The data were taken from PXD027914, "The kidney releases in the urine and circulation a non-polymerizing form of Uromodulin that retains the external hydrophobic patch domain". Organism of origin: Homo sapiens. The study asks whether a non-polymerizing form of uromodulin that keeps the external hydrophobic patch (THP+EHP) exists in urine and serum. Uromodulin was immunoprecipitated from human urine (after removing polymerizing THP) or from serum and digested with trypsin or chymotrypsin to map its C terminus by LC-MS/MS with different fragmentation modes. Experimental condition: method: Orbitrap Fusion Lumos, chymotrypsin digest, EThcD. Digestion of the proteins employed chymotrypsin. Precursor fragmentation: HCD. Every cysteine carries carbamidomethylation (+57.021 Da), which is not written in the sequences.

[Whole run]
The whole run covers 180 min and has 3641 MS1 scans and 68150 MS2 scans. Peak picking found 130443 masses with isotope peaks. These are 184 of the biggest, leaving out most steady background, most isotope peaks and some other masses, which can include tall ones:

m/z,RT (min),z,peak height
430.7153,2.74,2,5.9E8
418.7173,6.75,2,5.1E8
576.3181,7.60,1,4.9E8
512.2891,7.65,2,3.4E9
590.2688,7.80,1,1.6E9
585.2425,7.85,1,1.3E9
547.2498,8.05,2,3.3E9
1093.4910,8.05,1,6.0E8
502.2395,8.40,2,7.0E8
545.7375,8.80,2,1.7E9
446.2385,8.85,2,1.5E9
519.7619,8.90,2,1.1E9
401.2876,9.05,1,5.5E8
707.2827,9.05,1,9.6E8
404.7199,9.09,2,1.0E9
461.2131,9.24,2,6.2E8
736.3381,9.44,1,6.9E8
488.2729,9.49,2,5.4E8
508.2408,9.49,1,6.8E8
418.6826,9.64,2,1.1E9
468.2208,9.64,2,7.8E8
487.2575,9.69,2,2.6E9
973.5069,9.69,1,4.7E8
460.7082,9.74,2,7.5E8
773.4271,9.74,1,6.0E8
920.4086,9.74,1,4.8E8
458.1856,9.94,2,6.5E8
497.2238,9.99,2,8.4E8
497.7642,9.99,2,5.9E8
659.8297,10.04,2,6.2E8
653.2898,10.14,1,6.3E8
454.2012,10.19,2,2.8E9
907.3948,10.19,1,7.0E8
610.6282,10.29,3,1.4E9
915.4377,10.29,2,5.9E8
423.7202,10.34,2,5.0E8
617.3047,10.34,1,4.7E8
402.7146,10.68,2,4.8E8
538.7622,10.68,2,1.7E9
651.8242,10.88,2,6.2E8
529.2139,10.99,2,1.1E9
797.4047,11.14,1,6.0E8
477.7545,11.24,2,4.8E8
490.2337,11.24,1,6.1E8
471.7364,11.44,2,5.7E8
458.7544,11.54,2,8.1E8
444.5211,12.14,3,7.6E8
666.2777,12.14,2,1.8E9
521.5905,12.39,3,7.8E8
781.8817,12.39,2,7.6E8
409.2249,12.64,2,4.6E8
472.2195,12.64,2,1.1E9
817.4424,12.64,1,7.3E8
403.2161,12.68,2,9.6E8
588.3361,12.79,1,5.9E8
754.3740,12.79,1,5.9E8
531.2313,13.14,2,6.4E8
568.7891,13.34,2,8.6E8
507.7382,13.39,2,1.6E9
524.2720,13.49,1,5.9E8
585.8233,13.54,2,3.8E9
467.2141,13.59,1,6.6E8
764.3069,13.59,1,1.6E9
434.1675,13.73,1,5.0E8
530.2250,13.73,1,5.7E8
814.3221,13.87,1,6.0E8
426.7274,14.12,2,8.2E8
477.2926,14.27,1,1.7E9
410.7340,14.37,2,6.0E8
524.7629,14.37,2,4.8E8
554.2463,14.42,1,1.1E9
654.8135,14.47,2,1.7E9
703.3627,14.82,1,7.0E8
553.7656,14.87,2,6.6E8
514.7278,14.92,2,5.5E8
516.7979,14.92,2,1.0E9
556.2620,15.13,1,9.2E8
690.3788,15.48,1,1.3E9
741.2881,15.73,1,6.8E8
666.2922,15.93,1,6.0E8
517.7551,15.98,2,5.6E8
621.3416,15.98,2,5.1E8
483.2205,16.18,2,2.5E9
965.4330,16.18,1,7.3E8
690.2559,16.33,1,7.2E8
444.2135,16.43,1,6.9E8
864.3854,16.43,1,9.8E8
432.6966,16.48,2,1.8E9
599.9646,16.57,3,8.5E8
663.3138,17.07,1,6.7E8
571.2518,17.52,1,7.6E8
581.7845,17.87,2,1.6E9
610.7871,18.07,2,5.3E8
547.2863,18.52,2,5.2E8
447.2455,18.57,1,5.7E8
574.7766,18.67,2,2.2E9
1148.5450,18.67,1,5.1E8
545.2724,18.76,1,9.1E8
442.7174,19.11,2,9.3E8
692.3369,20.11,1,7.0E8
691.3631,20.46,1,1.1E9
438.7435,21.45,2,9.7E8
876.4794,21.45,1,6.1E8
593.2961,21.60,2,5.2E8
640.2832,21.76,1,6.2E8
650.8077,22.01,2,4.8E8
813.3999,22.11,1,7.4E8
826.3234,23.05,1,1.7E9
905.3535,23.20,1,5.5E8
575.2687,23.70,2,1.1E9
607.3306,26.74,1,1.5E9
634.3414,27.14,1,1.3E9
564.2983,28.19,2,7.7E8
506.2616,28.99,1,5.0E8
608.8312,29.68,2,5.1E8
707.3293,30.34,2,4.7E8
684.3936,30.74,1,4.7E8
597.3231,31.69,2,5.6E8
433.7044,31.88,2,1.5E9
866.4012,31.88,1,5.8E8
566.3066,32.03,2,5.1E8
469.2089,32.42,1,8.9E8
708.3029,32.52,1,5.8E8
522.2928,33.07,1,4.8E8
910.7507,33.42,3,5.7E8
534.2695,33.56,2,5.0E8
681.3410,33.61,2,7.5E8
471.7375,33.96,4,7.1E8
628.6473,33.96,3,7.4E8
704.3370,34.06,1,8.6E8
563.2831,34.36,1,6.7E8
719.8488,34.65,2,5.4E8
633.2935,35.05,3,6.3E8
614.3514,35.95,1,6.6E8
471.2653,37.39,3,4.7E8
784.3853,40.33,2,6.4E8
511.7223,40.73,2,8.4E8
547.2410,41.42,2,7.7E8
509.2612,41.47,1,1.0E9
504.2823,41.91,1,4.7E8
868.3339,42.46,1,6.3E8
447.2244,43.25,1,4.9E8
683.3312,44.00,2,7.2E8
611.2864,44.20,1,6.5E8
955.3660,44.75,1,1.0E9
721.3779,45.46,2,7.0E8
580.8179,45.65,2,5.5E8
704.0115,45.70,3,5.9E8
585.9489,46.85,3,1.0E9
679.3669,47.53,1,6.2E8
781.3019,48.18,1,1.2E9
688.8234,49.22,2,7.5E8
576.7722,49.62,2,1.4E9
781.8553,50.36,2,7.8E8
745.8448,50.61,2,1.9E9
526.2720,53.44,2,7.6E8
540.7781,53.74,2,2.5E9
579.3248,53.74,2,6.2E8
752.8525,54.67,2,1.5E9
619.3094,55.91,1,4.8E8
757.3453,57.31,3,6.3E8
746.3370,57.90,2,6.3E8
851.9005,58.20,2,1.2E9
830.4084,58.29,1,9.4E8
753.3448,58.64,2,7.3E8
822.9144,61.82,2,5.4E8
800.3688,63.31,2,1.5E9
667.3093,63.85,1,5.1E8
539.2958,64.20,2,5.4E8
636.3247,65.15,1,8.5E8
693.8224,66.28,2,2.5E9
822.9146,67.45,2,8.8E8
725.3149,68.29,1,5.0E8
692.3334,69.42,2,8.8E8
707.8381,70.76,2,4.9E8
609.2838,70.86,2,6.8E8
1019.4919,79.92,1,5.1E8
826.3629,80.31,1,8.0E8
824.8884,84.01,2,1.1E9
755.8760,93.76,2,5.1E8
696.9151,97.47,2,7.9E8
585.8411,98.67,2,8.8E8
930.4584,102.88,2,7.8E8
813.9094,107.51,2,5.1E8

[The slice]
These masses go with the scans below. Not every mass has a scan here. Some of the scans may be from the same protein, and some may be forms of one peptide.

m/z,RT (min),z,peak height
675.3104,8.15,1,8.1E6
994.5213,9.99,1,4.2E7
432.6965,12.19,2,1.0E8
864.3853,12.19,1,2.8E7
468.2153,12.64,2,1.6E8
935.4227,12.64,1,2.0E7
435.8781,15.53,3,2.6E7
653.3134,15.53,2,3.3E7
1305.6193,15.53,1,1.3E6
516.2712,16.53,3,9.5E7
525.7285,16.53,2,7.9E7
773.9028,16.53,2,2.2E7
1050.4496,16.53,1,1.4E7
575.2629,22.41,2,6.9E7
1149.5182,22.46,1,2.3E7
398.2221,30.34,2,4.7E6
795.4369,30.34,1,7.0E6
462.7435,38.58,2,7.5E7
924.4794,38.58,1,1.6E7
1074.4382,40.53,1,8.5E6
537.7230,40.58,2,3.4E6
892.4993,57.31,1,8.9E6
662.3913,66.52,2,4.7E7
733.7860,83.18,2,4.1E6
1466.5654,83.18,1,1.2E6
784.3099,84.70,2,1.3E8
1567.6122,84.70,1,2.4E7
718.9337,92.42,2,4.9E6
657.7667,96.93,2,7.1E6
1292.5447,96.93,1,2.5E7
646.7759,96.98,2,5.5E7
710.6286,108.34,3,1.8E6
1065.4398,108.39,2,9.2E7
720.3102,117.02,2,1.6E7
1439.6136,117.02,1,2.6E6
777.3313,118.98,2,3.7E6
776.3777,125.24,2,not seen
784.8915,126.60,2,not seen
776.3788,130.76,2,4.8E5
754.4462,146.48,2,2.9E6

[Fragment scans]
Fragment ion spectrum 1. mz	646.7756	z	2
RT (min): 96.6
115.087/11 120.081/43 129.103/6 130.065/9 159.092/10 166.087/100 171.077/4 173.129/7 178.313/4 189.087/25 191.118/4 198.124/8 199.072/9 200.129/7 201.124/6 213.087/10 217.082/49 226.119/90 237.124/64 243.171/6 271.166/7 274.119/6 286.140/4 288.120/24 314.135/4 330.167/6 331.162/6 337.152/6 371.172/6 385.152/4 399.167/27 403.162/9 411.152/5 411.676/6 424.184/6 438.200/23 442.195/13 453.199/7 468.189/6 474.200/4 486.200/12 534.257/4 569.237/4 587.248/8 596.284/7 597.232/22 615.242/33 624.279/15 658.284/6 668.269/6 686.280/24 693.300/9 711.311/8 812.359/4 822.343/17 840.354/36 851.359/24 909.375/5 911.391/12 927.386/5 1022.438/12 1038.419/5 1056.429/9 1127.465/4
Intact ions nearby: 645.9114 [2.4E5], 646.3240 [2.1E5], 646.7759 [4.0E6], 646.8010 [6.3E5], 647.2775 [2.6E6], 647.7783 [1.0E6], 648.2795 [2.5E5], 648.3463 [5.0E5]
Peak identities: imm F = 120.081, imm W = 159.092, y1 = 166.087, a2 = 189.087, internal PQ-CO = 198.124, b2-H2O = 199.072, internal PD = 213.087, b2 = 217.082, internal PQ = 226.119, y2 = 237.124, internal WS = 274.119, a3 = 286.140, internal SEA = 288.120, b3 = 314.135, internal WSE-H2O = 385.152, internal PDW = 399.167, internal WSE = 403.162, b4-H2O = 424.184, internal PQPD = 438.200, b4 = 442.195, y4 = 453.199, internal WSEA = 474.200, internal PDWS = 486.200, internal PDWSE = 615.242, internal PQPDW = 624.279, internal PDWSEA = 686.280, internal PQPDWS = 711.311, a7 = 812.359, b7-H2O = 822.343, b7 = 840.354, y7 = 851.359, b8-H2O = 909.375, b8 = 927.386, b9-H2O = 1038.419, b9 = 1056.429, b10 = 1127.465
Peptide call: SEPQPDWSEAF [99%]
Protein: Monocyte differentiation antigen CD14 (CD14, P08571)

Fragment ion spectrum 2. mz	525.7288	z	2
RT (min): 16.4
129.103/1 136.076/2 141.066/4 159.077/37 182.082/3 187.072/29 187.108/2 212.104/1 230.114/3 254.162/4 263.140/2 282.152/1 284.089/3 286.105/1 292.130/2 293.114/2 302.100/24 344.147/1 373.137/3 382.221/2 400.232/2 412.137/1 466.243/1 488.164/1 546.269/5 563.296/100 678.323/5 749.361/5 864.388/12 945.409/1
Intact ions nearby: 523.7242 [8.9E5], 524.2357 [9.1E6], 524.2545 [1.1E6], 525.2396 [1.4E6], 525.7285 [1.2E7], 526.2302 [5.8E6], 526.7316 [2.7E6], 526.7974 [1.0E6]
Peak identities: imm Y = 136.076, a2 = 159.077, y1 = 182.082, b2 = 187.072, internal PR = 254.162, y4^2 = 282.152, b3-H2O = 284.089, y2-H2O = 292.130, y2-NH3 = 293.114, b3 = 302.100, b4 = 373.137, internal PRQ = 382.221, y3 = 466.243, b5 = 488.164, y4-NH3 = 546.269, y4 = 563.296, y5 = 678.323, y6 = 749.361, y7 = 864.388
Peptide call: DADADPRQY [99%]
Protein: Monocyte differentiation antigen CD14 (CD14, P08571)

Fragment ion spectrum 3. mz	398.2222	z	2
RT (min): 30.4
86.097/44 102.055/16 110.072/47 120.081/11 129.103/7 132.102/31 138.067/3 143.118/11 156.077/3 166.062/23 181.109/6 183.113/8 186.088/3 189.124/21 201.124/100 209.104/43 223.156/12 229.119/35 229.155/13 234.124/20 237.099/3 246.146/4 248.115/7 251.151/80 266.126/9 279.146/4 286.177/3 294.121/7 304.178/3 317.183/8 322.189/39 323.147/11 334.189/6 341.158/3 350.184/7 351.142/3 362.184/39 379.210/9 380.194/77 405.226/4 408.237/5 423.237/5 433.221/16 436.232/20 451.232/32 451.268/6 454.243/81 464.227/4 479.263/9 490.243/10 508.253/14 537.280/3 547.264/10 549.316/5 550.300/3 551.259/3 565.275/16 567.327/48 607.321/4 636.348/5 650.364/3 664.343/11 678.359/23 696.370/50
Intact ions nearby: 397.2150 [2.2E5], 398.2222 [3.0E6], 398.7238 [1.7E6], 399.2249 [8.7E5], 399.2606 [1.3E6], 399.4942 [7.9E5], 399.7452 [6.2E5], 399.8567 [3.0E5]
Peak identities: imm L/I = 86.097, imm E = 102.055, imm H = 110.072, y1 = 132.102, internal HA-CO = 181.109, internal AGG = 186.088, y2 = 189.124, a2 = 201.124, internal HA = 209.104, internal IH-CO = 223.156, b2 = 229.119, y3 = 246.146, internal IH = 251.151, internal HAG = 266.126, y4 = 317.183, internal IHA = 322.189, internal HAGG = 323.147, internal EIH-H2O = 362.184, internal IHAG = 379.210, internal EIH = 380.194, internal EIHA = 451.232, a4 = 451.268, y5 = 454.243, b4 = 479.263, b5 = 550.300, y6 = 567.327, b6 = 607.321, a7 = 636.348, b7 = 664.343, y7-H2O = 678.359, y7 = 696.370
Peptide call: VEIHAGGL [99%]
Protein: Monocyte differentiation antigen CD14 (CD14, P08571)

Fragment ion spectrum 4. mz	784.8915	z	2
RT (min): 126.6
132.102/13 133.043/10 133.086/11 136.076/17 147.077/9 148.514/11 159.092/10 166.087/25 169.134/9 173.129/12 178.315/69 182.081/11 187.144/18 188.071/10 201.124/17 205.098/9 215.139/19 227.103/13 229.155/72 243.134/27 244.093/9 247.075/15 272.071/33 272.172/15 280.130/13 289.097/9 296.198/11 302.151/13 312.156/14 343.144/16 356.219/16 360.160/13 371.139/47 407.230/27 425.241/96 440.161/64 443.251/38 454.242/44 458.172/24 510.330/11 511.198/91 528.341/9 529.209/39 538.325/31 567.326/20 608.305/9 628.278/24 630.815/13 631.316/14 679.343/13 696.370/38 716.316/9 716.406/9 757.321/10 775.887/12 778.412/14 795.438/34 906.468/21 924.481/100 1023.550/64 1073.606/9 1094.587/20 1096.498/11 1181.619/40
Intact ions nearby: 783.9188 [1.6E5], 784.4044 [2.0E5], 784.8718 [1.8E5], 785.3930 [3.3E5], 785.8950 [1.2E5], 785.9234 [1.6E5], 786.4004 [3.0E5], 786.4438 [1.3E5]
Relative to scan 3, the neutral mass is about 773.34 Da heavier. Shared peaks include that scan's y1, y5, y6 and y7.
Peak identities: y1 = 132.102, imm C(cam) = 133.043, b2-NH3 = 272.071, b2 = 289.097, b3-NH3 = 371.139, y5 = 454.242, b4-NH3 = 458.172, b5-NH3 = 529.209, y6 = 567.326, b6-NH3 = 628.278, y7 = 696.370, b7-NH3 = 757.321, parent-H2O^2 = 775.887, y8 = 795.438, y9-H2O = 906.468, y9 = 924.481, y10 = 1023.550, y11 = 1094.587, y12 = 1181.619
Peptide call: QCVSAVEVEIHAGGL [99%]
Protein: Monocyte differentiation antigen CD14 (CD14, P08571)

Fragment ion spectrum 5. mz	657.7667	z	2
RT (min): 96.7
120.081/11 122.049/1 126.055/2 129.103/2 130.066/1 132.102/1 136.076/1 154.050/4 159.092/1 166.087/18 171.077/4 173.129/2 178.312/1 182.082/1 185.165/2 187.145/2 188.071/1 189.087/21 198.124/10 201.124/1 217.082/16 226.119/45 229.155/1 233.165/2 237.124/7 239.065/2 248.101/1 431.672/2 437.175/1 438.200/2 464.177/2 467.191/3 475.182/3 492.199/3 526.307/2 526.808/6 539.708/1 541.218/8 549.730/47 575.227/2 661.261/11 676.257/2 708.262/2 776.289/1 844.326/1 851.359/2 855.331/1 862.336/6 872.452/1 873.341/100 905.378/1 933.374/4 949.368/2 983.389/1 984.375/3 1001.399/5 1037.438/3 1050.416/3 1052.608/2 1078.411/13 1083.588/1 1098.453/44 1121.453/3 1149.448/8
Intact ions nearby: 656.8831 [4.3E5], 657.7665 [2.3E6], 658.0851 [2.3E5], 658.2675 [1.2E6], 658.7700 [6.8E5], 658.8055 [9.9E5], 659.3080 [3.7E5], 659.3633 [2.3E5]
Against scan 1, the neutral mass is about 21.98 Da heavier. The peaks in common include that scan's b2, y1 and y2. Moved by the same mass: that scan's b9 to 1078.411, b10 to 1149.448, y4 to 475.182, y7 to 873.341.
Peak identities: imm F = 120.081, imm W = 159.092, y1 = 166.087, a2 = 189.087, internal PQ-CO = 198.124, b2 = 217.082, internal PQ = 226.119, y2 = 237.124, internal SE[Cation:Na] = 239.065, internal PQPD = 438.200, y4 = 475.182, y5 = 661.261, internal PDWSE[Cation:Na]A = 708.262, y6 = 776.289, y7-H2O = 855.331, y7 = 873.341, y8-H2O = 983.389, y8-NH3 = 984.375, y8 = 1001.399, a9 = 1050.416, b9 = 1078.411, y9 = 1098.453, a10 = 1121.453, b10 = 1149.448
Peptide call: SEPQPDWSEAF plus a sodium ion in place of a proton (+21.982 Da), site not determined [90%]
Protein: Monocyte differentiation antigen CD14 (CD14, P08571)

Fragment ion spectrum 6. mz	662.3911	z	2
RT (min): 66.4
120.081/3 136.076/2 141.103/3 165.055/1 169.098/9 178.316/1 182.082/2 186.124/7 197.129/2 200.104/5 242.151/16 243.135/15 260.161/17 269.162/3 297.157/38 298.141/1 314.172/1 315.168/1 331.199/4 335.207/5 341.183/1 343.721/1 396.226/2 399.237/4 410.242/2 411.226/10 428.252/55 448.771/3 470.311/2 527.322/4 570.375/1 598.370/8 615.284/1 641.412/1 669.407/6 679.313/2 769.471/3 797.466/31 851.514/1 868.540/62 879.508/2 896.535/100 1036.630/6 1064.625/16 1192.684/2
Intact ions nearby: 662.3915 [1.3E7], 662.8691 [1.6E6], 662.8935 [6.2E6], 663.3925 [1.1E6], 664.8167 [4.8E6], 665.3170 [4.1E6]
Peak identities: internal PA-CO = 141.103, internal PA = 169.098, internal VP = 197.129, internal AQ = 200.104, y2-H2O = 242.151, y2-NH3 = 243.135, y2 = 260.161, internal PAQ = 297.157, y3-NH3 = 314.172, y3 = 331.199, b7^2 = 335.207, internal AQVP = 396.226, b8^2 = 399.237, y4-H2O = 410.242, y4-NH3 = 411.226, y4 = 428.252, b9^2 = 448.771, b4 = 470.311, a6 = 570.375, b6 = 598.370, a7 = 641.412, b7 = 669.407, a8 = 769.471, b8 = 797.466, a9 = 868.540, b9-NH3 = 879.508, b9 = 896.535, a11 = 1036.630, b11 = 1064.625, b12 = 1192.684
Peptide call: RLTVGAAQVPAQL [65%]; alternatively RLTVAGAQVPAQL [30%]
These differ by one swap of neighbours.
Protein: Monocyte differentiation antigen CD14 (CD14, P08571), if the peptide is right

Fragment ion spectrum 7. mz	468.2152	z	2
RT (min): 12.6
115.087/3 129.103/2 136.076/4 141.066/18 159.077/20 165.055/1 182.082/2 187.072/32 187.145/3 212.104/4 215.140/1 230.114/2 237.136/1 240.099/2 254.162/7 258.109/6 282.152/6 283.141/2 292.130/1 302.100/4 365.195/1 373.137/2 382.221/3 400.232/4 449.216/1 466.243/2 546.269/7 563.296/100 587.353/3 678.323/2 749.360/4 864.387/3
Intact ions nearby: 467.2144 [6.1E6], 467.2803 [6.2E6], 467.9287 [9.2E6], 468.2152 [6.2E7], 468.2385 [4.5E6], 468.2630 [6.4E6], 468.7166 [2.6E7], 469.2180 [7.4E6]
Relative to scan 2, the neutral mass is about 115.03 Da lighter. Recurring here: scan 2's y1, y3, y4, y4^2, y5, y6 and y7. Shifted by that mass: scan 2's b3 to 187.072 (b2 here), b4 to 258.109 (b3 here), b5 to 373.137 (b4 here).
Peak identities: imm Y = 136.076, a2 = 159.077, y1 = 182.082, b2 = 187.072, a3 = 230.114, b3-H2O = 240.099, internal PR = 254.162, b3 = 258.109, y4^2 = 282.152, y2-H2O = 292.130, internal DAD = 302.100, b4 = 373.137, internal PRQ = 382.221, y3-NH3 = 449.216, y3 = 466.243, y4-NH3 = 546.269, y4 = 563.296, y5 = 678.323, y6 = 749.360, y7 = 864.387
Peptide call: ADADPRQY [99%]
Protein: Monocyte differentiation antigen CD14 (CD14, P08571)

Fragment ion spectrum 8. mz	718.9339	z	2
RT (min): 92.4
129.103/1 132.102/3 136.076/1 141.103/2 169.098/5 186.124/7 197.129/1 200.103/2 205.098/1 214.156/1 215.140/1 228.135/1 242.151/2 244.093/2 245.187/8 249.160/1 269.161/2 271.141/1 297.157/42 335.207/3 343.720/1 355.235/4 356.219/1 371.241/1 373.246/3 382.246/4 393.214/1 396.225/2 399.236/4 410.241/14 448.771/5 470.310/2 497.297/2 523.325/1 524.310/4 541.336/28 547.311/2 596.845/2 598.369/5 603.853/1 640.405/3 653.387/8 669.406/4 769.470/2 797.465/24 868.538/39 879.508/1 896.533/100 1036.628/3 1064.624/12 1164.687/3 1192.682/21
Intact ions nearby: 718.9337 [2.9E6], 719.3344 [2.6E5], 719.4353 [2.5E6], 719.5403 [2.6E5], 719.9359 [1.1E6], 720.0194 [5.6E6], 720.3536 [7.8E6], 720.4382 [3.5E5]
Peak identities: y1 = 132.102, internal PA-CO = 141.103, internal PA = 169.098, internal VP = 197.129, internal AQ = 200.103, internal QL-CO = 214.156, internal LT = 215.140, internal QV = 228.135, internal QL = 242.151, y2 = 245.187, internal AAQ = 271.141, internal PAQ = 297.157, b7^2 = 335.207, y3-H2O = 355.235, y3-NH3 = 356.219, b3 = 371.241, y3 = 373.246, internal AQVP = 396.225, b8^2 = 399.236, internal PAQL = 410.241, b9^2 = 448.771, b4 = 470.310, b10^2 = 497.297, y5-NH3 = 524.310, y5 = 541.336, b12^2 = 596.845, b6 = 598.369, y6 = 640.405, b13^2 = 653.387, b7 = 669.406, a8 = 769.470, b8 = 797.465, a9 = 868.538, b9-NH3 = 879.508, b9 = 896.533, a11 = 1036.628, b11 = 1064.624, a12 = 1164.687, b12 = 1192.682
Peptide call: RLTVGAAQVPAQLL [99%]
Protein: Monocyte differentiation antigen CD14 (CD14, P08571)

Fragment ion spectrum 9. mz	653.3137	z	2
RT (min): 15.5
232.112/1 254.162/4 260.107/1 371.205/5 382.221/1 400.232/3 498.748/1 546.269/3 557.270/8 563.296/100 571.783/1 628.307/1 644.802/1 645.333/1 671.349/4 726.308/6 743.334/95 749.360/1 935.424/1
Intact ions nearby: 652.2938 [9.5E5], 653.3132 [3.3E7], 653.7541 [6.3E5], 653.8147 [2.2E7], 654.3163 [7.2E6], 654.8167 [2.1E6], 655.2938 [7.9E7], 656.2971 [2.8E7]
Against scan 2, the neutral mass is about 255.17 Da heavier. Recurring here: that scan's y4 and y6. Moved by the same mass: scan 2's b3 to 557.270 (b5 here), b4 to 628.307 (b6 here), b5 to 743.334 (b7 here).
Peak identities: internal PR = 254.162, b3 = 371.205, internal PRQ = 382.221, b9^2 = 498.748, y4-NH3 = 546.269, b5 = 557.270, y4 = 563.296, b6 = 628.307, parent-NH3^2 = 644.802, b7-NH3 = 726.308, b7 = 743.334, y6 = 749.360, y8 = 935.424
Peptide call: RVDADADPRQY [99%]
Protein: Monocyte differentiation antigen CD14 (CD14, P08571)

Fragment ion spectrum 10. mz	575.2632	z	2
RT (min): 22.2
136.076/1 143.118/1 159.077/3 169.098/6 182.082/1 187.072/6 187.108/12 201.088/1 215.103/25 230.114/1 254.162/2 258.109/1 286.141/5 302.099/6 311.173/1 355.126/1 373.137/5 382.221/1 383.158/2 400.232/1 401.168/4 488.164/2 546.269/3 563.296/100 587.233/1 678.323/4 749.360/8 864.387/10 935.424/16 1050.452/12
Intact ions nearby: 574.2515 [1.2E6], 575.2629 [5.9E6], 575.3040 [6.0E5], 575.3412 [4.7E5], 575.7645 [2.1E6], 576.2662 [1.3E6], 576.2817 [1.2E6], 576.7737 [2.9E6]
Against scan 2, the neutral mass is about 99.07 Da heavier. Recurring here: scan 2's y1, y4, y5, y6 and y7. Shifted by that mass: scan 2's b2 to 286.141 (b3 here), b3 to 401.168 (b4 here), b5 to 587.233 (b6 here).
Peak identities: imm Y = 136.076, internal DA-CO = 159.077, y1 = 182.082, internal DA = 187.072, a2 = 187.108, b2 = 215.103, internal PR = 254.162, internal ADA = 258.109, b3 = 286.141, internal DAD = 302.099, internal DADA = 373.137, internal PRQ = 382.221, b4-H2O = 383.158, b4 = 401.168, y4-NH3 = 546.269, y4 = 563.296, b6 = 587.233, y5 = 678.323, y6 = 749.360, y7 = 864.387, y8 = 935.424, y9 = 1050.452
Peptide call: VDADADPRQY [99%]
Protein: Monocyte differentiation antigen CD14 (CD14, P08571)

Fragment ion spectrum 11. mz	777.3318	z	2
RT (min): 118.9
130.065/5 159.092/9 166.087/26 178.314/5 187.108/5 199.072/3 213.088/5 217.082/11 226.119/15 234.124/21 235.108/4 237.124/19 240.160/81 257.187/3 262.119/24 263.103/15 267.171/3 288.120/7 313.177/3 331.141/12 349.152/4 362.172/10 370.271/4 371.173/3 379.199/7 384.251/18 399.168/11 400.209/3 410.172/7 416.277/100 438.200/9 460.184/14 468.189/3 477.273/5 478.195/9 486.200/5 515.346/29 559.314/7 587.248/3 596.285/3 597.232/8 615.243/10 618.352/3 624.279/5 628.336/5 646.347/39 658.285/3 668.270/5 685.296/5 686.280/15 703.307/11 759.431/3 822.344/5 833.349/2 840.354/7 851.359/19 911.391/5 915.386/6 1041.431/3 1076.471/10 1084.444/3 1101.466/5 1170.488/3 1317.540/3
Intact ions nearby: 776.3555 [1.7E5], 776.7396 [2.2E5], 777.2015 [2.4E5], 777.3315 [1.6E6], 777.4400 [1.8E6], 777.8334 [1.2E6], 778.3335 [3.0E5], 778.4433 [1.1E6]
Relative to scan 1, this peptide measures about 261.11 Da heavier. Shared peaks include scan 1's y1, y2 and y7. Shifted by that mass: that scan's b2 to 478.195 (b4 here), b4 to 703.307 (b6 here), b7 to 1101.466 (b9 here), b9 to 1317.540 (b11 here).
Peak identities: imm W = 159.092, y1 = 166.087, a2 = 234.124, y2 = 237.124, b2 = 262.119, internal SEA = 288.120, b3-H2O = 331.141, b3 = 349.152, internal PDW = 399.168, internal PQPD = 438.200, b4-H2O = 460.184, b4 = 478.195, internal PDWS = 486.200, internal PDWSE = 615.243, internal PQPDW = 624.279, b6-H2O = 685.296, b6-NH3 = 686.280, b6 = 703.307, y7-H2O = 833.349, y7 = 851.359, b8 = 915.386, y9 = 1076.471, b9-NH3 = 1084.444, b9 = 1101.466, b10-H2O = 1170.488, b11 = 1317.540
Peptide call: NFSEPQPDWSEAF [99%]
Protein: Monocyte differentiation antigen CD14 (CD14, P08571)

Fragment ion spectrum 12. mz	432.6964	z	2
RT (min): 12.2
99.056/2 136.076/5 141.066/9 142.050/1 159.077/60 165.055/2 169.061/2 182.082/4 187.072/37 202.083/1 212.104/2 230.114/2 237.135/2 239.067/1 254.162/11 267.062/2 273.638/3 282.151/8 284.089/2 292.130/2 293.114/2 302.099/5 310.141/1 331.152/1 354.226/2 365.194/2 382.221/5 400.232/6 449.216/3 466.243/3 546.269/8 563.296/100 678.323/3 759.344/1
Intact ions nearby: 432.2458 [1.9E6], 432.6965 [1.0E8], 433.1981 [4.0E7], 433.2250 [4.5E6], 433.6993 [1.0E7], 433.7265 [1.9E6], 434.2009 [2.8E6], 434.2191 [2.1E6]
Relative to scan 7, this peptide measures about 71.04 Da lighter. The peaks in common include that scan's y1, y3, y4, y4^2 and y5. Shifted by that mass: that scan's b3 to 187.072 (b2 here), b4 to 302.099 (b3 here).
Peak identities: imm Y = 136.076, a2 = 159.077, b2-H2O = 169.061, y1 = 182.082, b2 = 187.072, internal PR = 254.162, y4-NH3^2 = 273.638, y4^2 = 282.151, b3-H2O = 284.089, y2-H2O = 292.130, y2-NH3 = 293.114, b3 = 302.099, y2 = 310.141, y5-NH3^2 = 331.152, internal PRQ = 382.221, y3-NH3 = 449.216, y3 = 466.243, y4-NH3 = 546.269, y4 = 563.296, y5 = 678.323
Peptide call: DADPRQY [99%]
Protein: Monocyte differentiation antigen CD14 (CD14, P08571)

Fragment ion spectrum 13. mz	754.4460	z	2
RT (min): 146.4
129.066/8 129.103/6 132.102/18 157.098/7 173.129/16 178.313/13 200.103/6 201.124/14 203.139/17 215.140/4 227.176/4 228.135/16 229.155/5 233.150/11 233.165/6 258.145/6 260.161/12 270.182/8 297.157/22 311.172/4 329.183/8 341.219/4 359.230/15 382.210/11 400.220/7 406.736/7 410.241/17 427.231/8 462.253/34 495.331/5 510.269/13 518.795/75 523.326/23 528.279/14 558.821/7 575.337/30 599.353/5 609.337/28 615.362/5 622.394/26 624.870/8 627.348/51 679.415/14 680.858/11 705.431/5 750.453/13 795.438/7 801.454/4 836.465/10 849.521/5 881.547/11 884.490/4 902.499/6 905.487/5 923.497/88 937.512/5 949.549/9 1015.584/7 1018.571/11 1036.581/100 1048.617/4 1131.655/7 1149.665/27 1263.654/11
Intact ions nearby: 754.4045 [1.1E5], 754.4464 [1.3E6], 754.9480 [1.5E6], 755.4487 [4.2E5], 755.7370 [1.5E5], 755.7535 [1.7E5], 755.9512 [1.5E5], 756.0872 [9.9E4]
Peak identities: internal GA = 129.066, internal VG-CO = 129.103, y1 = 132.102, internal VG = 157.098, a2 = 173.129, internal AQ = 200.103, b2 = 201.124, y2 = 203.139, internal LL = 227.176, internal QV = 228.135, b3 = 258.145, y3 = 260.161, internal LVG = 270.182, internal PAQ = 297.157, b4-H2O = 311.172, b4 = 329.183, y4-H2O = 341.219, y4 = 359.230, b5-H2O = 382.210, b5 = 400.220, internal PAQL = 410.241, b6-H2O = 510.269, internal PAQLL = 523.326, b6 = 528.279, a7 = 599.353, b7-H2O = 609.337, internal PAQLLV = 622.394, b7 = 627.348, b9 = 795.438, y9 = 881.547, b10-H2O = 905.487, b10 = 923.497, b11-H2O = 1018.571, b11 = 1036.581, b12-H2O = 1131.655, b12 = 1149.665
Peptide call: TVGAAQVPAQLLVGAL [99%]
Protein: Monocyte differentiation antigen CD14 (CD14, P08571)

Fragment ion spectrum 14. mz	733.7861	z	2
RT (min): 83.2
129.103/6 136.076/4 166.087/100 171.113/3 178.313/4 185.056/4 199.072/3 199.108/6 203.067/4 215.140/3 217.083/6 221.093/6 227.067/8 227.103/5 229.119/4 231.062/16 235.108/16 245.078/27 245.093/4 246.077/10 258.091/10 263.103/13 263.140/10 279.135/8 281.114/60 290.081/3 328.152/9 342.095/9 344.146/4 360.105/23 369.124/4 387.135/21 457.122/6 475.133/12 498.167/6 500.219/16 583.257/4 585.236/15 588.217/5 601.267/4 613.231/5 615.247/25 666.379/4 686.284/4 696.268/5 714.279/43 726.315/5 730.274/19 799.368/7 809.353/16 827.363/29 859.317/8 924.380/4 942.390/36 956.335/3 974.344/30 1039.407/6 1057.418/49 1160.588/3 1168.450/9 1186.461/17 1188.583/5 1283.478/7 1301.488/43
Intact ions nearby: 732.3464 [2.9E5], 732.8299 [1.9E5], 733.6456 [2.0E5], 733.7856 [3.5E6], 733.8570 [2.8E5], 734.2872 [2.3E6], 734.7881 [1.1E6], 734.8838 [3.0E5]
Peak identities: y1 = 166.087, a2 = 171.113, b2 = 199.108, internal DD-CO = 203.067, internal DE-CO = 217.083, internal DE-H2O = 227.067, internal PE = 227.103, internal LD = 229.119, internal DD = 231.062, internal DE = 245.078, internal PC = 258.091, y2-H2O = 263.103, y2 = 281.114, internal CE = 290.081, b3 = 328.152, internal DDE-H2O = 342.095, internal LDD = 344.146, internal DDE = 360.105, internal EPC-H2O = 369.124, internal EPC = 387.135, internal DDED = 475.133, internal PCEL = 500.219, b5 = 585.236, internal PEPCE = 613.231, internal PCELD = 615.247, a6 = 686.284, b6-H2O = 696.268, b6 = 714.279, internal PEPCEL = 726.315, internal PCELDD = 730.274, a7 = 799.368, b7-H2O = 809.353, b7 = 827.363, b8-H2O = 924.380, b8 = 942.390, b9-H2O = 1039.407, b9 = 1057.418, b10-H2O = 1168.450, b10 = 1186.461, b11-H2O = 1283.478, b11 = 1301.488
Peptide call: TPEPCELDDEDF [95%]
Protein: Monocyte differentiation antigen CD14 (CD14, P08571)

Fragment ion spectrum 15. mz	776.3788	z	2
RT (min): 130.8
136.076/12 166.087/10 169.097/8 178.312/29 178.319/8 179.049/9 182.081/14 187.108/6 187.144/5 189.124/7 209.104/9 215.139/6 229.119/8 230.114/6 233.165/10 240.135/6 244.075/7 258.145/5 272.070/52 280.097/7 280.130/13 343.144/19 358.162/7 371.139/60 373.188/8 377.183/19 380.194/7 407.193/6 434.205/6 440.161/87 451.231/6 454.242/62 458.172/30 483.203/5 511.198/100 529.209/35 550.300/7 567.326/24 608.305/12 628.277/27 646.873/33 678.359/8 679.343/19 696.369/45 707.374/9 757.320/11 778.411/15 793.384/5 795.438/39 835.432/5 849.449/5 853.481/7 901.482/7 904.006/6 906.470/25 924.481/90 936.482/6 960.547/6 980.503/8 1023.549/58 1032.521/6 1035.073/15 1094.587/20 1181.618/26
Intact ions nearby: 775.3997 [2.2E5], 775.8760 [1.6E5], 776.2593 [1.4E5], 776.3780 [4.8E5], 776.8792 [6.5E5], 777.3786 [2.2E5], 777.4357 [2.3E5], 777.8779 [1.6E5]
Relative to scan 4, the neutral mass is about 17.03 Da lighter. Recurring here: scan 4's y5, y6, y7, y8, y9, y10, y11 and y12. Moved by the same mass: that scan's b2 to 272.070.
Peak identities: internal VS-H2O = 169.097, internal VS = 187.108, y2 = 189.124, internal HA = 209.104, internal VE = 229.119, internal VSA-H2O = 240.135, a2 = 244.075, internal VSA = 258.145, b2 = 272.070, a3 = 343.144, internal EVE = 358.162, b3 = 371.139, internal EIH = 380.194, b4-H2O = 440.161, internal EIHA = 451.231, y5 = 454.242, b4 = 458.172, b5-H2O = 511.198, b5 = 529.209, y6 = 567.326, b6 = 628.277, y7-H2O = 678.359, y7 = 696.369, b7 = 757.320, y8 = 795.438, y9-H2O = 906.470, y9 = 924.481, y10 = 1023.549, y11 = 1094.587, y12 = 1181.618
Peptide call: [Gln->pyro-Glu]-QCVSAVEVEIHAGGL [99%]
Protein: Monocyte differentiation antigen CD14 (CD14, P08571)

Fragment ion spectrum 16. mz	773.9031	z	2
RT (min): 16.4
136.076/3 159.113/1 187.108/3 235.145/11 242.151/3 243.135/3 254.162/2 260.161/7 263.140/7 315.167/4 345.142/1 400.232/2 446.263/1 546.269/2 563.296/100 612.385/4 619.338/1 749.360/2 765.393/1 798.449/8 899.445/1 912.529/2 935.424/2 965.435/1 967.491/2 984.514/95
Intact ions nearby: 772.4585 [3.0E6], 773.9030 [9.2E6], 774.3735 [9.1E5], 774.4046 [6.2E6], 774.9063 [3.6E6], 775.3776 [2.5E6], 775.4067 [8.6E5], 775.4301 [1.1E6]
Relative to scan 9, the neutral mass is about 241.18 Da heavier. Recurring here: scan 9's y4, y6 and y8. Moved by the same mass, divided by the ion's charge: scan 9's b3 to 612.385 (b5 here), b5 to 798.449 (b7 here), b7 to 984.514 (b9 here), b9^2 to 619.338 (b11^2 here).
Peak identities: imm Y = 136.076, internal PR = 254.162, y4-NH3 = 546.269, y4 = 563.296, b5 = 612.385, b11^2 = 619.338, y6 = 749.360, parent-NH3^2 = 765.393, b7 = 798.449, y8 = 935.424, b9-NH3 = 967.491, b9 = 984.514
Peptide call: LKRVDADADPRQY [90%]
Protein: Monocyte differentiation antigen CD14 (CD14, P08571)

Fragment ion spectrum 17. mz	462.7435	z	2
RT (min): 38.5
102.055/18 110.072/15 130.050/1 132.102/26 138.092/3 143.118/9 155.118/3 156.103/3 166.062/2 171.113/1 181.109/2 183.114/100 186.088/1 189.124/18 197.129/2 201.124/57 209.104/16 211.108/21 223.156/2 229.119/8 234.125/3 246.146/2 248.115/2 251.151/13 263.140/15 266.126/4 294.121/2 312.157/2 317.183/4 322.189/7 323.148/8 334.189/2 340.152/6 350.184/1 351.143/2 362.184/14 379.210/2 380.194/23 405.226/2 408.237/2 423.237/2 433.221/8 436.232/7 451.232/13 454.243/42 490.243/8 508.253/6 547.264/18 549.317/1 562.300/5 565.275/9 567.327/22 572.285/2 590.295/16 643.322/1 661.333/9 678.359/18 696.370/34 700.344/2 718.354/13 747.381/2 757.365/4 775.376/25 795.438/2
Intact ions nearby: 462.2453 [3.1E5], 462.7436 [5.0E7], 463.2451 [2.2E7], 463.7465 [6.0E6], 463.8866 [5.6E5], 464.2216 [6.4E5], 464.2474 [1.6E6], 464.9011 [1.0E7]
Against scan 3, this peptide measures about 129.04 Da heavier. The peaks in common include scan 3's y1, y2, y3, y4, y5, y6 and y7.
Peak identities: a1 = 102.055, imm H = 110.072, y1 = 132.102, y2-H2O = 171.113, internal HA-CO = 181.109, internal AGG = 186.088, y2 = 189.124, a2 = 201.124, internal HA = 209.104, b2-H2O = 211.108, internal IH-CO = 223.156, b2 = 229.119, y3 = 246.146, internal IH = 251.151, internal HAG = 266.126, y4 = 317.183, internal IHA = 322.189, internal HAGG = 323.148, b3-H2O = 340.152, internal EIH-H2O = 362.184, internal IHAG = 379.210, internal EIH = 380.194, internal EIHA = 451.232, y5 = 454.243, y6 = 567.327, b5-H2O = 590.295, b6-H2O = 661.333, y7-H2O = 678.359, y7 = 696.370, b7-H2O = 718.354, b8-H2O = 775.376, y8 = 795.438
Peptide call: EVEIHAGGL [99%]
Protein: Monocyte differentiation antigen CD14 (CD14, P08571)

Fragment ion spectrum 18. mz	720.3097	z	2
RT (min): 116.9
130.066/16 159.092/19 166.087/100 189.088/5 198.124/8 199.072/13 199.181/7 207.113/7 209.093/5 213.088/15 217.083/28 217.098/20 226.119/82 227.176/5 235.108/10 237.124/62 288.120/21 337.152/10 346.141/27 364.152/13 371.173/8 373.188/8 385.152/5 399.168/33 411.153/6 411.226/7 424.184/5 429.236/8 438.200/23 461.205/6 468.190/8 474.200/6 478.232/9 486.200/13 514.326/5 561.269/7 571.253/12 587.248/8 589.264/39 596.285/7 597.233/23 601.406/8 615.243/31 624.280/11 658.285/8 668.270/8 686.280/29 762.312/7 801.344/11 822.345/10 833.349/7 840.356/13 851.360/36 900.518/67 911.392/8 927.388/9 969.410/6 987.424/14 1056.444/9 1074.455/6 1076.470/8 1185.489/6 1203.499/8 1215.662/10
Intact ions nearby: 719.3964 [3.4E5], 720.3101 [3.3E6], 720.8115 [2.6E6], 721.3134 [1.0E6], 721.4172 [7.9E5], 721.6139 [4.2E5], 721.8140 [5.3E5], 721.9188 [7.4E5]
Compared with scan 11, this peptide measures about 114.04 Da lighter. Recurring here: that scan's y1, y2, y7 and y9. Moved by the same mass: scan 11's b3 to 235.108 (b2 here), b4 to 364.152 (b3 here), b6 to 589.264 (b5 here), b8 to 801.344 (b7 here), b9 to 987.424 (b8 here).
Peak identities: imm W = 159.092, y1 = 166.087, internal SE-CO = 189.088, internal PQ-CO = 198.124, internal SE-H2O = 199.072, a2 = 207.113, internal PD = 213.088, internal SE = 217.083, b2-H2O = 217.098, internal PQ = 226.119, b2 = 235.108, y2 = 237.124, internal SEA = 288.120, b3-H2O = 346.141, b3 = 364.152, internal PDW = 399.168, internal PQPD = 438.200, b4 = 461.205, internal WSEA = 474.200, internal PDWS = 486.200, a5 = 561.269, b5-H2O = 571.253, b5 = 589.264, internal PDWSE = 615.243, internal PQPDW = 624.280, internal PDWSEA = 686.280, b7 = 801.344, y7-H2O = 833.349, y7 = 851.360, b8-H2O = 969.410, b8 = 987.424, b9-H2O = 1056.444, b9 = 1074.455, y9 = 1076.470, b10-H2O = 1185.489, b10 = 1203.499
Peptide call: FSEPQPDWSEAF [99%]
Protein: Monocyte differentiation antigen CD14 (CD14, P08571)

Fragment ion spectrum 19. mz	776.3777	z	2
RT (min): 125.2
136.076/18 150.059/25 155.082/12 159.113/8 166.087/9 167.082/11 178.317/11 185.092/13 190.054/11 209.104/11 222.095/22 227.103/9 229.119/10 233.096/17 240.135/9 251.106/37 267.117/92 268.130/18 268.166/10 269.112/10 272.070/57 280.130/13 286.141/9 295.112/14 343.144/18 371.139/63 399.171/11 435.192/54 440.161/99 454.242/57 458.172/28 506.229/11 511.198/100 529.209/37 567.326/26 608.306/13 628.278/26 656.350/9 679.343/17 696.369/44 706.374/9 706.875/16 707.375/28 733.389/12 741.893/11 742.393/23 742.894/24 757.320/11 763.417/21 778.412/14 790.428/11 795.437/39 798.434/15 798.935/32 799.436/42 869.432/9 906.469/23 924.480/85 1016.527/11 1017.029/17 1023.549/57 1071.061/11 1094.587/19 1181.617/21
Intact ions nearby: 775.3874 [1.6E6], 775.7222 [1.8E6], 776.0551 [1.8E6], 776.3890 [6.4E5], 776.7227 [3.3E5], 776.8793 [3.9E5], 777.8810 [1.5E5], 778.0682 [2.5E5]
Same precursor as scan 15, but 6 min earlier. The peaks in common include scan 15's y5, y6, y7, y8, y9, y10, y11 and y12.
Peak identities: internal HA = 209.104, internal VE = 229.119, b2 = 272.070, a3 = 343.144, b3 = 371.139, b4-H2O = 440.161, y5 = 454.242, b4 = 458.172, b5-H2O = 511.198, b5 = 529.209, y6 = 567.326, b6 = 628.278, y7 = 696.369, b7 = 757.320, y8 = 795.437, y9-H2O = 906.469, y9 = 924.480, y10 = 1023.549, y11 = 1094.587, y12 = 1181.617
Peptide call: [Gln->pyro-Glu]-QCVSAVEVEIHAGGL [99%]
Protein: Monocyte differentiation antigen CD14 (CD14, P08571)

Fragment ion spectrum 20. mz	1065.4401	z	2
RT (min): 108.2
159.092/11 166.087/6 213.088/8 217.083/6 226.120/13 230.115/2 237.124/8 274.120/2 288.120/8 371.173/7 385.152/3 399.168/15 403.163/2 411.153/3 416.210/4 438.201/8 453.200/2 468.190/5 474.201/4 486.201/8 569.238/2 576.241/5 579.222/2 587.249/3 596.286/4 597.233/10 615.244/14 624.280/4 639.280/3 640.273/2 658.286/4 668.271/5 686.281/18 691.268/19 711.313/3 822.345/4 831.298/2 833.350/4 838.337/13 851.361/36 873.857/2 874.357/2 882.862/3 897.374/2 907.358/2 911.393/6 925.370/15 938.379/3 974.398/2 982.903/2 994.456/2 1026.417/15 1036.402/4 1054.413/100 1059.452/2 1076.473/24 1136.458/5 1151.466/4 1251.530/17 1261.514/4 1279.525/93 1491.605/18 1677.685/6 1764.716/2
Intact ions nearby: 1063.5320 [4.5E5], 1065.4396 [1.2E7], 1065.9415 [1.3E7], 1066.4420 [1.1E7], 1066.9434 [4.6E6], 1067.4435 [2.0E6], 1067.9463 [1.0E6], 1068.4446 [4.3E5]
Compared with scan 11, this peptide measures about 576.22 Da heavier. The peaks in common include that scan's y1, y2, y7 and y9. Shifted by that mass: scan 11's b2 to 838.337 (b6 here), b3 to 925.370 (b7 here), b4 to 1054.413 (b8 here), b6 to 1279.525 (b10 here), b8 to 1491.605 (b12 here).
Peak identities: imm W = 159.092, y1 = 166.087, internal PD = 213.088, internal SE = 217.083, internal PQ = 226.120, y2 = 237.124, internal WS = 274.120, internal SEA = 288.120, internal WSE-H2O = 385.152, internal PDW = 399.168, internal WSE = 403.163, b3 = 416.210, internal PQPD = 438.201, y4 = 453.200, internal WSEA = 474.201, internal PDWS = 486.201, b4 = 576.241, internal PDWSE = 615.244, internal PQPDW = 624.280, y5 = 639.280, internal PDWSEA = 686.281, b5 = 691.268, internal PQPDWS = 711.313, y7-H2O = 833.350, b6 = 838.337, y7 = 851.361, b14-H2O^2 = 873.857, b14-NH3^2 = 874.357, b14^2 = 882.862, a7 = 897.374, b7-H2O = 907.358, b7 = 925.370, b15-H2O^2 = 938.379, b16-NH3^2 = 974.398, b16^2 = 982.903, a8 = 1026.417, b8-H2O = 1036.402, b8 = 1054.413, y9-NH3 = 1059.452, y9 = 1076.473, b9 = 1151.466, a10 = 1251.530, b10-H2O = 1261.514, b10 = 1279.525, b12 = 1491.605, b13 = 1677.685, b14 = 1764.716
Peptide call: RCVCN[Deamidated]FSEPQPDWSEAF [99%]
Protein: Monocyte differentiation antigen CD14 (CD14, P08571)

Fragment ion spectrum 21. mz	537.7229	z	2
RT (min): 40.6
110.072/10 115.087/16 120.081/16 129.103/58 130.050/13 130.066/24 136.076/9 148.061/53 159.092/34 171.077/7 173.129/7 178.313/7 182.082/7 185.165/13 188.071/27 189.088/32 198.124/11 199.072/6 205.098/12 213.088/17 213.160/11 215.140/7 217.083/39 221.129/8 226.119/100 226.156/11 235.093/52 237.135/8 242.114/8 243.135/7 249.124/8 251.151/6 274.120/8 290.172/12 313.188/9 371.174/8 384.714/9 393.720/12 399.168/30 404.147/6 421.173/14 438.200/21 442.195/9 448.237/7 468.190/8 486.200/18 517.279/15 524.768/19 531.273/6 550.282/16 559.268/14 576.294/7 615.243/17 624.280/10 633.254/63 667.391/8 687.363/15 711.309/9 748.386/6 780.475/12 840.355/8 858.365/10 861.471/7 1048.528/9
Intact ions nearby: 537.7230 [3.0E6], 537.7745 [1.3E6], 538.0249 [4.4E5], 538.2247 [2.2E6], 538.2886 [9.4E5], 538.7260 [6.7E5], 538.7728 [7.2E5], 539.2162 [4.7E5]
Against scan 1, the neutral mass is about 218.11 Da lighter. The peaks in common include scan 1's b2, b4 and b7. Moved by the same mass: scan 1's y4 to 235.093 (y2 here), y7 to 633.254 (y5 here).
Peak identities: y1-H2O = 130.050, y1 = 148.061, imm W = 159.092, a2 = 189.088, b2-H2O = 199.072, b2 = 217.083, y2 = 235.093, internal PDW = 399.168, y3 = 421.173, internal PQPD = 438.200, b4 = 442.195, internal PDWS = 486.200, y5-H2O = 615.243, internal PQPDW = 624.280, y5 = 633.254, internal PQPDWS = 711.309, b7 = 840.355, y7 = 858.365
Peptide call: SEPQPDWSE [99%]
Protein: Monocyte differentiation antigen CD14 (CD14, P08571)

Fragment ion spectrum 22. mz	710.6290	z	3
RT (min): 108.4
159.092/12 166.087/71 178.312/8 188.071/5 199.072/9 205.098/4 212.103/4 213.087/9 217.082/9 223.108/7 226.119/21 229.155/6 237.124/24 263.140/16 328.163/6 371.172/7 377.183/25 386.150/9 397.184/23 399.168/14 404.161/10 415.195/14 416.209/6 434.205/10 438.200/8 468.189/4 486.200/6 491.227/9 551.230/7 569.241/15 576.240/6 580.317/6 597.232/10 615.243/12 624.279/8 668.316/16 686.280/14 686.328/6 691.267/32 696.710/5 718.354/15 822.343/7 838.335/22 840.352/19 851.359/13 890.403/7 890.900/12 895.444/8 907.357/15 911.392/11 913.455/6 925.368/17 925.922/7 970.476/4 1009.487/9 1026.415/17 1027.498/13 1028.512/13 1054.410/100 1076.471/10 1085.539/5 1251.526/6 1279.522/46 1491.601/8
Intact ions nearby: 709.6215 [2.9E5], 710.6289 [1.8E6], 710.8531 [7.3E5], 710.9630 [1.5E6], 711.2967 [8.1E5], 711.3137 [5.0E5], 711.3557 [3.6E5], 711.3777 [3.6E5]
Same neutral mass as scan 20, in a different charge state and at about the same time. Shared peaks include scan 20's b7, b8, b10, b12, y1, y2, y7 and y9.
Peak identities: imm W = 159.092, y1 = 166.087, internal SE-H2O = 199.072, internal PD = 213.087, internal SE = 217.082, internal PQ = 226.119, y2 = 237.124, internal PDW = 399.168, b3 = 416.209, internal PQPD = 438.200, internal PDWS = 486.200, b4 = 576.240, internal PDWSE = 615.243, internal PQPDW = 624.279, internal PDWSEA = 686.280, b5 = 691.267, b6 = 838.335, y7 = 851.359, b7-H2O = 907.357, b7 = 925.368, a8 = 1026.415, b8 = 1054.410, y9 = 1076.471, a10 = 1251.526, b10 = 1279.522, b12 = 1491.601
Peptide call: RCVCN[Deamidated]FSEPQPDWSEAF [99%]
Protein: Monocyte differentiation antigen CD14 (CD14, P08571)

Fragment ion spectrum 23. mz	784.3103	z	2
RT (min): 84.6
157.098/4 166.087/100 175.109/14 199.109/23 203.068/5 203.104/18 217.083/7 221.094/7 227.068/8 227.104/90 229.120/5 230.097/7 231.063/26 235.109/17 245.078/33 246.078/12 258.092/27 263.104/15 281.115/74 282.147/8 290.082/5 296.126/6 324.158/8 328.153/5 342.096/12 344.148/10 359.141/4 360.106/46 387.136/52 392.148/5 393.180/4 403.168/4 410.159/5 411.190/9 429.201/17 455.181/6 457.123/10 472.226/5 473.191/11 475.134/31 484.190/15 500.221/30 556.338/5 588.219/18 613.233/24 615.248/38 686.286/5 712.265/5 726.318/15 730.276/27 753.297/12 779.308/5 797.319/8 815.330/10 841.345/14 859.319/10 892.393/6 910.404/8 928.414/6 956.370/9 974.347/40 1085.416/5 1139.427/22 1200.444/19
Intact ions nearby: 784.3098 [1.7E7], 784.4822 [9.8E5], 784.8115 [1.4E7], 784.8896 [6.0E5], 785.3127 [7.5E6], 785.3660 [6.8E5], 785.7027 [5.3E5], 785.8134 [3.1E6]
Against scan 14, the neutral mass is about 101.05 Da heavier. Shared peaks include that scan's y1 and y2. Moved by the same mass: scan 14's b3 to 429.201 (b4 here), b5 to 686.286 (b6 here), b6 to 815.330 (b7 here), b7 to 928.414 (b8 here).
Peak identities: y1 = 166.087, a2 = 175.109, b2 = 203.104, y2-H2O = 263.104, y2 = 281.115, b3-H2O = 282.147, internal PEP = 324.158, internal TPE = 328.153, internal DDE-H2O = 342.096, internal LDD = 344.148, internal DDE = 360.106, internal EPC = 387.136, y3-H2O = 392.148, internal CEL = 403.168, y3 = 410.159, b4-H2O = 411.190, b4 = 429.201, internal ELDD = 473.191, internal DDED = 475.134, internal PEPC = 484.190, internal PCEL = 500.221, internal PEPCE = 613.233, internal PCELD = 615.248, b6 = 686.286, internal PEPCEL = 726.318, internal PCELDD = 730.276, y6 = 753.297, b7-H2O = 797.319, b7 = 815.330, b8-H2O = 910.404, b8 = 928.414, y9 = 1139.427
Peptide call: TTPEPCELDDEDF [99%]
Protein: Monocyte differentiation antigen CD14 (CD14, P08571)

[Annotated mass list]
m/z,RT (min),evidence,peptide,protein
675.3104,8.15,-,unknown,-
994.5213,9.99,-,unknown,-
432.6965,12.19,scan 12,DADPRQY,CD14
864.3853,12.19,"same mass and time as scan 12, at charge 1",DADPRQY,CD14
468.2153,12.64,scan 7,ADADPRQY,CD14
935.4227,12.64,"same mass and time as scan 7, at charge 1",ADADPRQY,CD14
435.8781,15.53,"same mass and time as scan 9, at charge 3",RVDADADPRQY,CD14
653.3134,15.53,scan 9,RVDADADPRQY,CD14
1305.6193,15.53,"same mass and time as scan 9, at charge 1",RVDADADPRQY,CD14
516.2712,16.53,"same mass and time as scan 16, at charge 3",LKRVDADADPRQY,CD14
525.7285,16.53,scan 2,DADADPRQY,CD14
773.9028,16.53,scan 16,LKRVDADADPRQY,CD14
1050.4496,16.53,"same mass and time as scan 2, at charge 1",DADADPRQY,CD14
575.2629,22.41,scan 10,VDADADPRQY,CD14
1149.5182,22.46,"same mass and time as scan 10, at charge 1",VDADADPRQY,CD14
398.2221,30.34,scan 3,VEIHAGGL,CD14
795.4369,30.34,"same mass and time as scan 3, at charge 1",VEIHAGGL,CD14
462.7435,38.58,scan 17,EVEIHAGGL,CD14
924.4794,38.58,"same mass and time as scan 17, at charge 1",EVEIHAGGL,CD14
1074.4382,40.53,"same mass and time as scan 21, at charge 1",SEPQPDWSE,CD14
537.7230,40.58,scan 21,SEPQPDWSE,CD14
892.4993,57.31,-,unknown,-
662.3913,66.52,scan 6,RLTVGAAQVPAQL (uncertain),"CD14, if the peptide is right"
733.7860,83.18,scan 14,TPEPCELDDEDF,CD14
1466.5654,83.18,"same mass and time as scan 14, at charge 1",TPEPCELDDEDF,CD14
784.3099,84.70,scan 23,TTPEPCELDDEDF,CD14
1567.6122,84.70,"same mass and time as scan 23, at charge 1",TTPEPCELDDEDF,CD14
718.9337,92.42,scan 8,RLTVGAAQVPAQLL,CD14
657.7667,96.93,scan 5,SEPQPDWSEAF with a sodium ion in place of a proton (+21.982 Da); the site is not settled,CD14
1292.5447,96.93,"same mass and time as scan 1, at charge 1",SEPQPDWSEAF,CD14
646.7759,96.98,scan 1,SEPQPDWSEAF,CD14
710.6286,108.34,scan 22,RCVCN[Deamidated]FSEPQPDWSEAF,CD14
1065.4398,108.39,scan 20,RCVCN[Deamidated]FSEPQPDWSEAF,CD14
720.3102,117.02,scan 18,FSEPQPDWSEAF,CD14
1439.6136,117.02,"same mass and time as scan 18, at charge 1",FSEPQPDWSEAF,CD14
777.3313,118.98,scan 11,NFSEPQPDWSEAF,CD14
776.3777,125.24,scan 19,[Gln->pyro-Glu]-QCVSAVEVEIHAGGL,CD14
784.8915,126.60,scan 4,QCVSAVEVEIHAGGL,CD14
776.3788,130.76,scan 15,[Gln->pyro-Glu]-QCVSAVEVEIHAGGL,CD14
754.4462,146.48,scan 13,TVGAAQVPAQLLVGAL,CD14

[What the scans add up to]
- Scans 1, 2, 3, 4, 5, 7, 8, 9, 10, 11, 12, 13, 14, 15, 16, 17, 18, 19, 20, 21, 22 and 23: 18 peptides of Monocyte differentiation antigen CD14 (CD14, P08571). These scans cover residues 20-64, 70-82 and 93-110 of its 375 residues. Scan 6 may belong here too.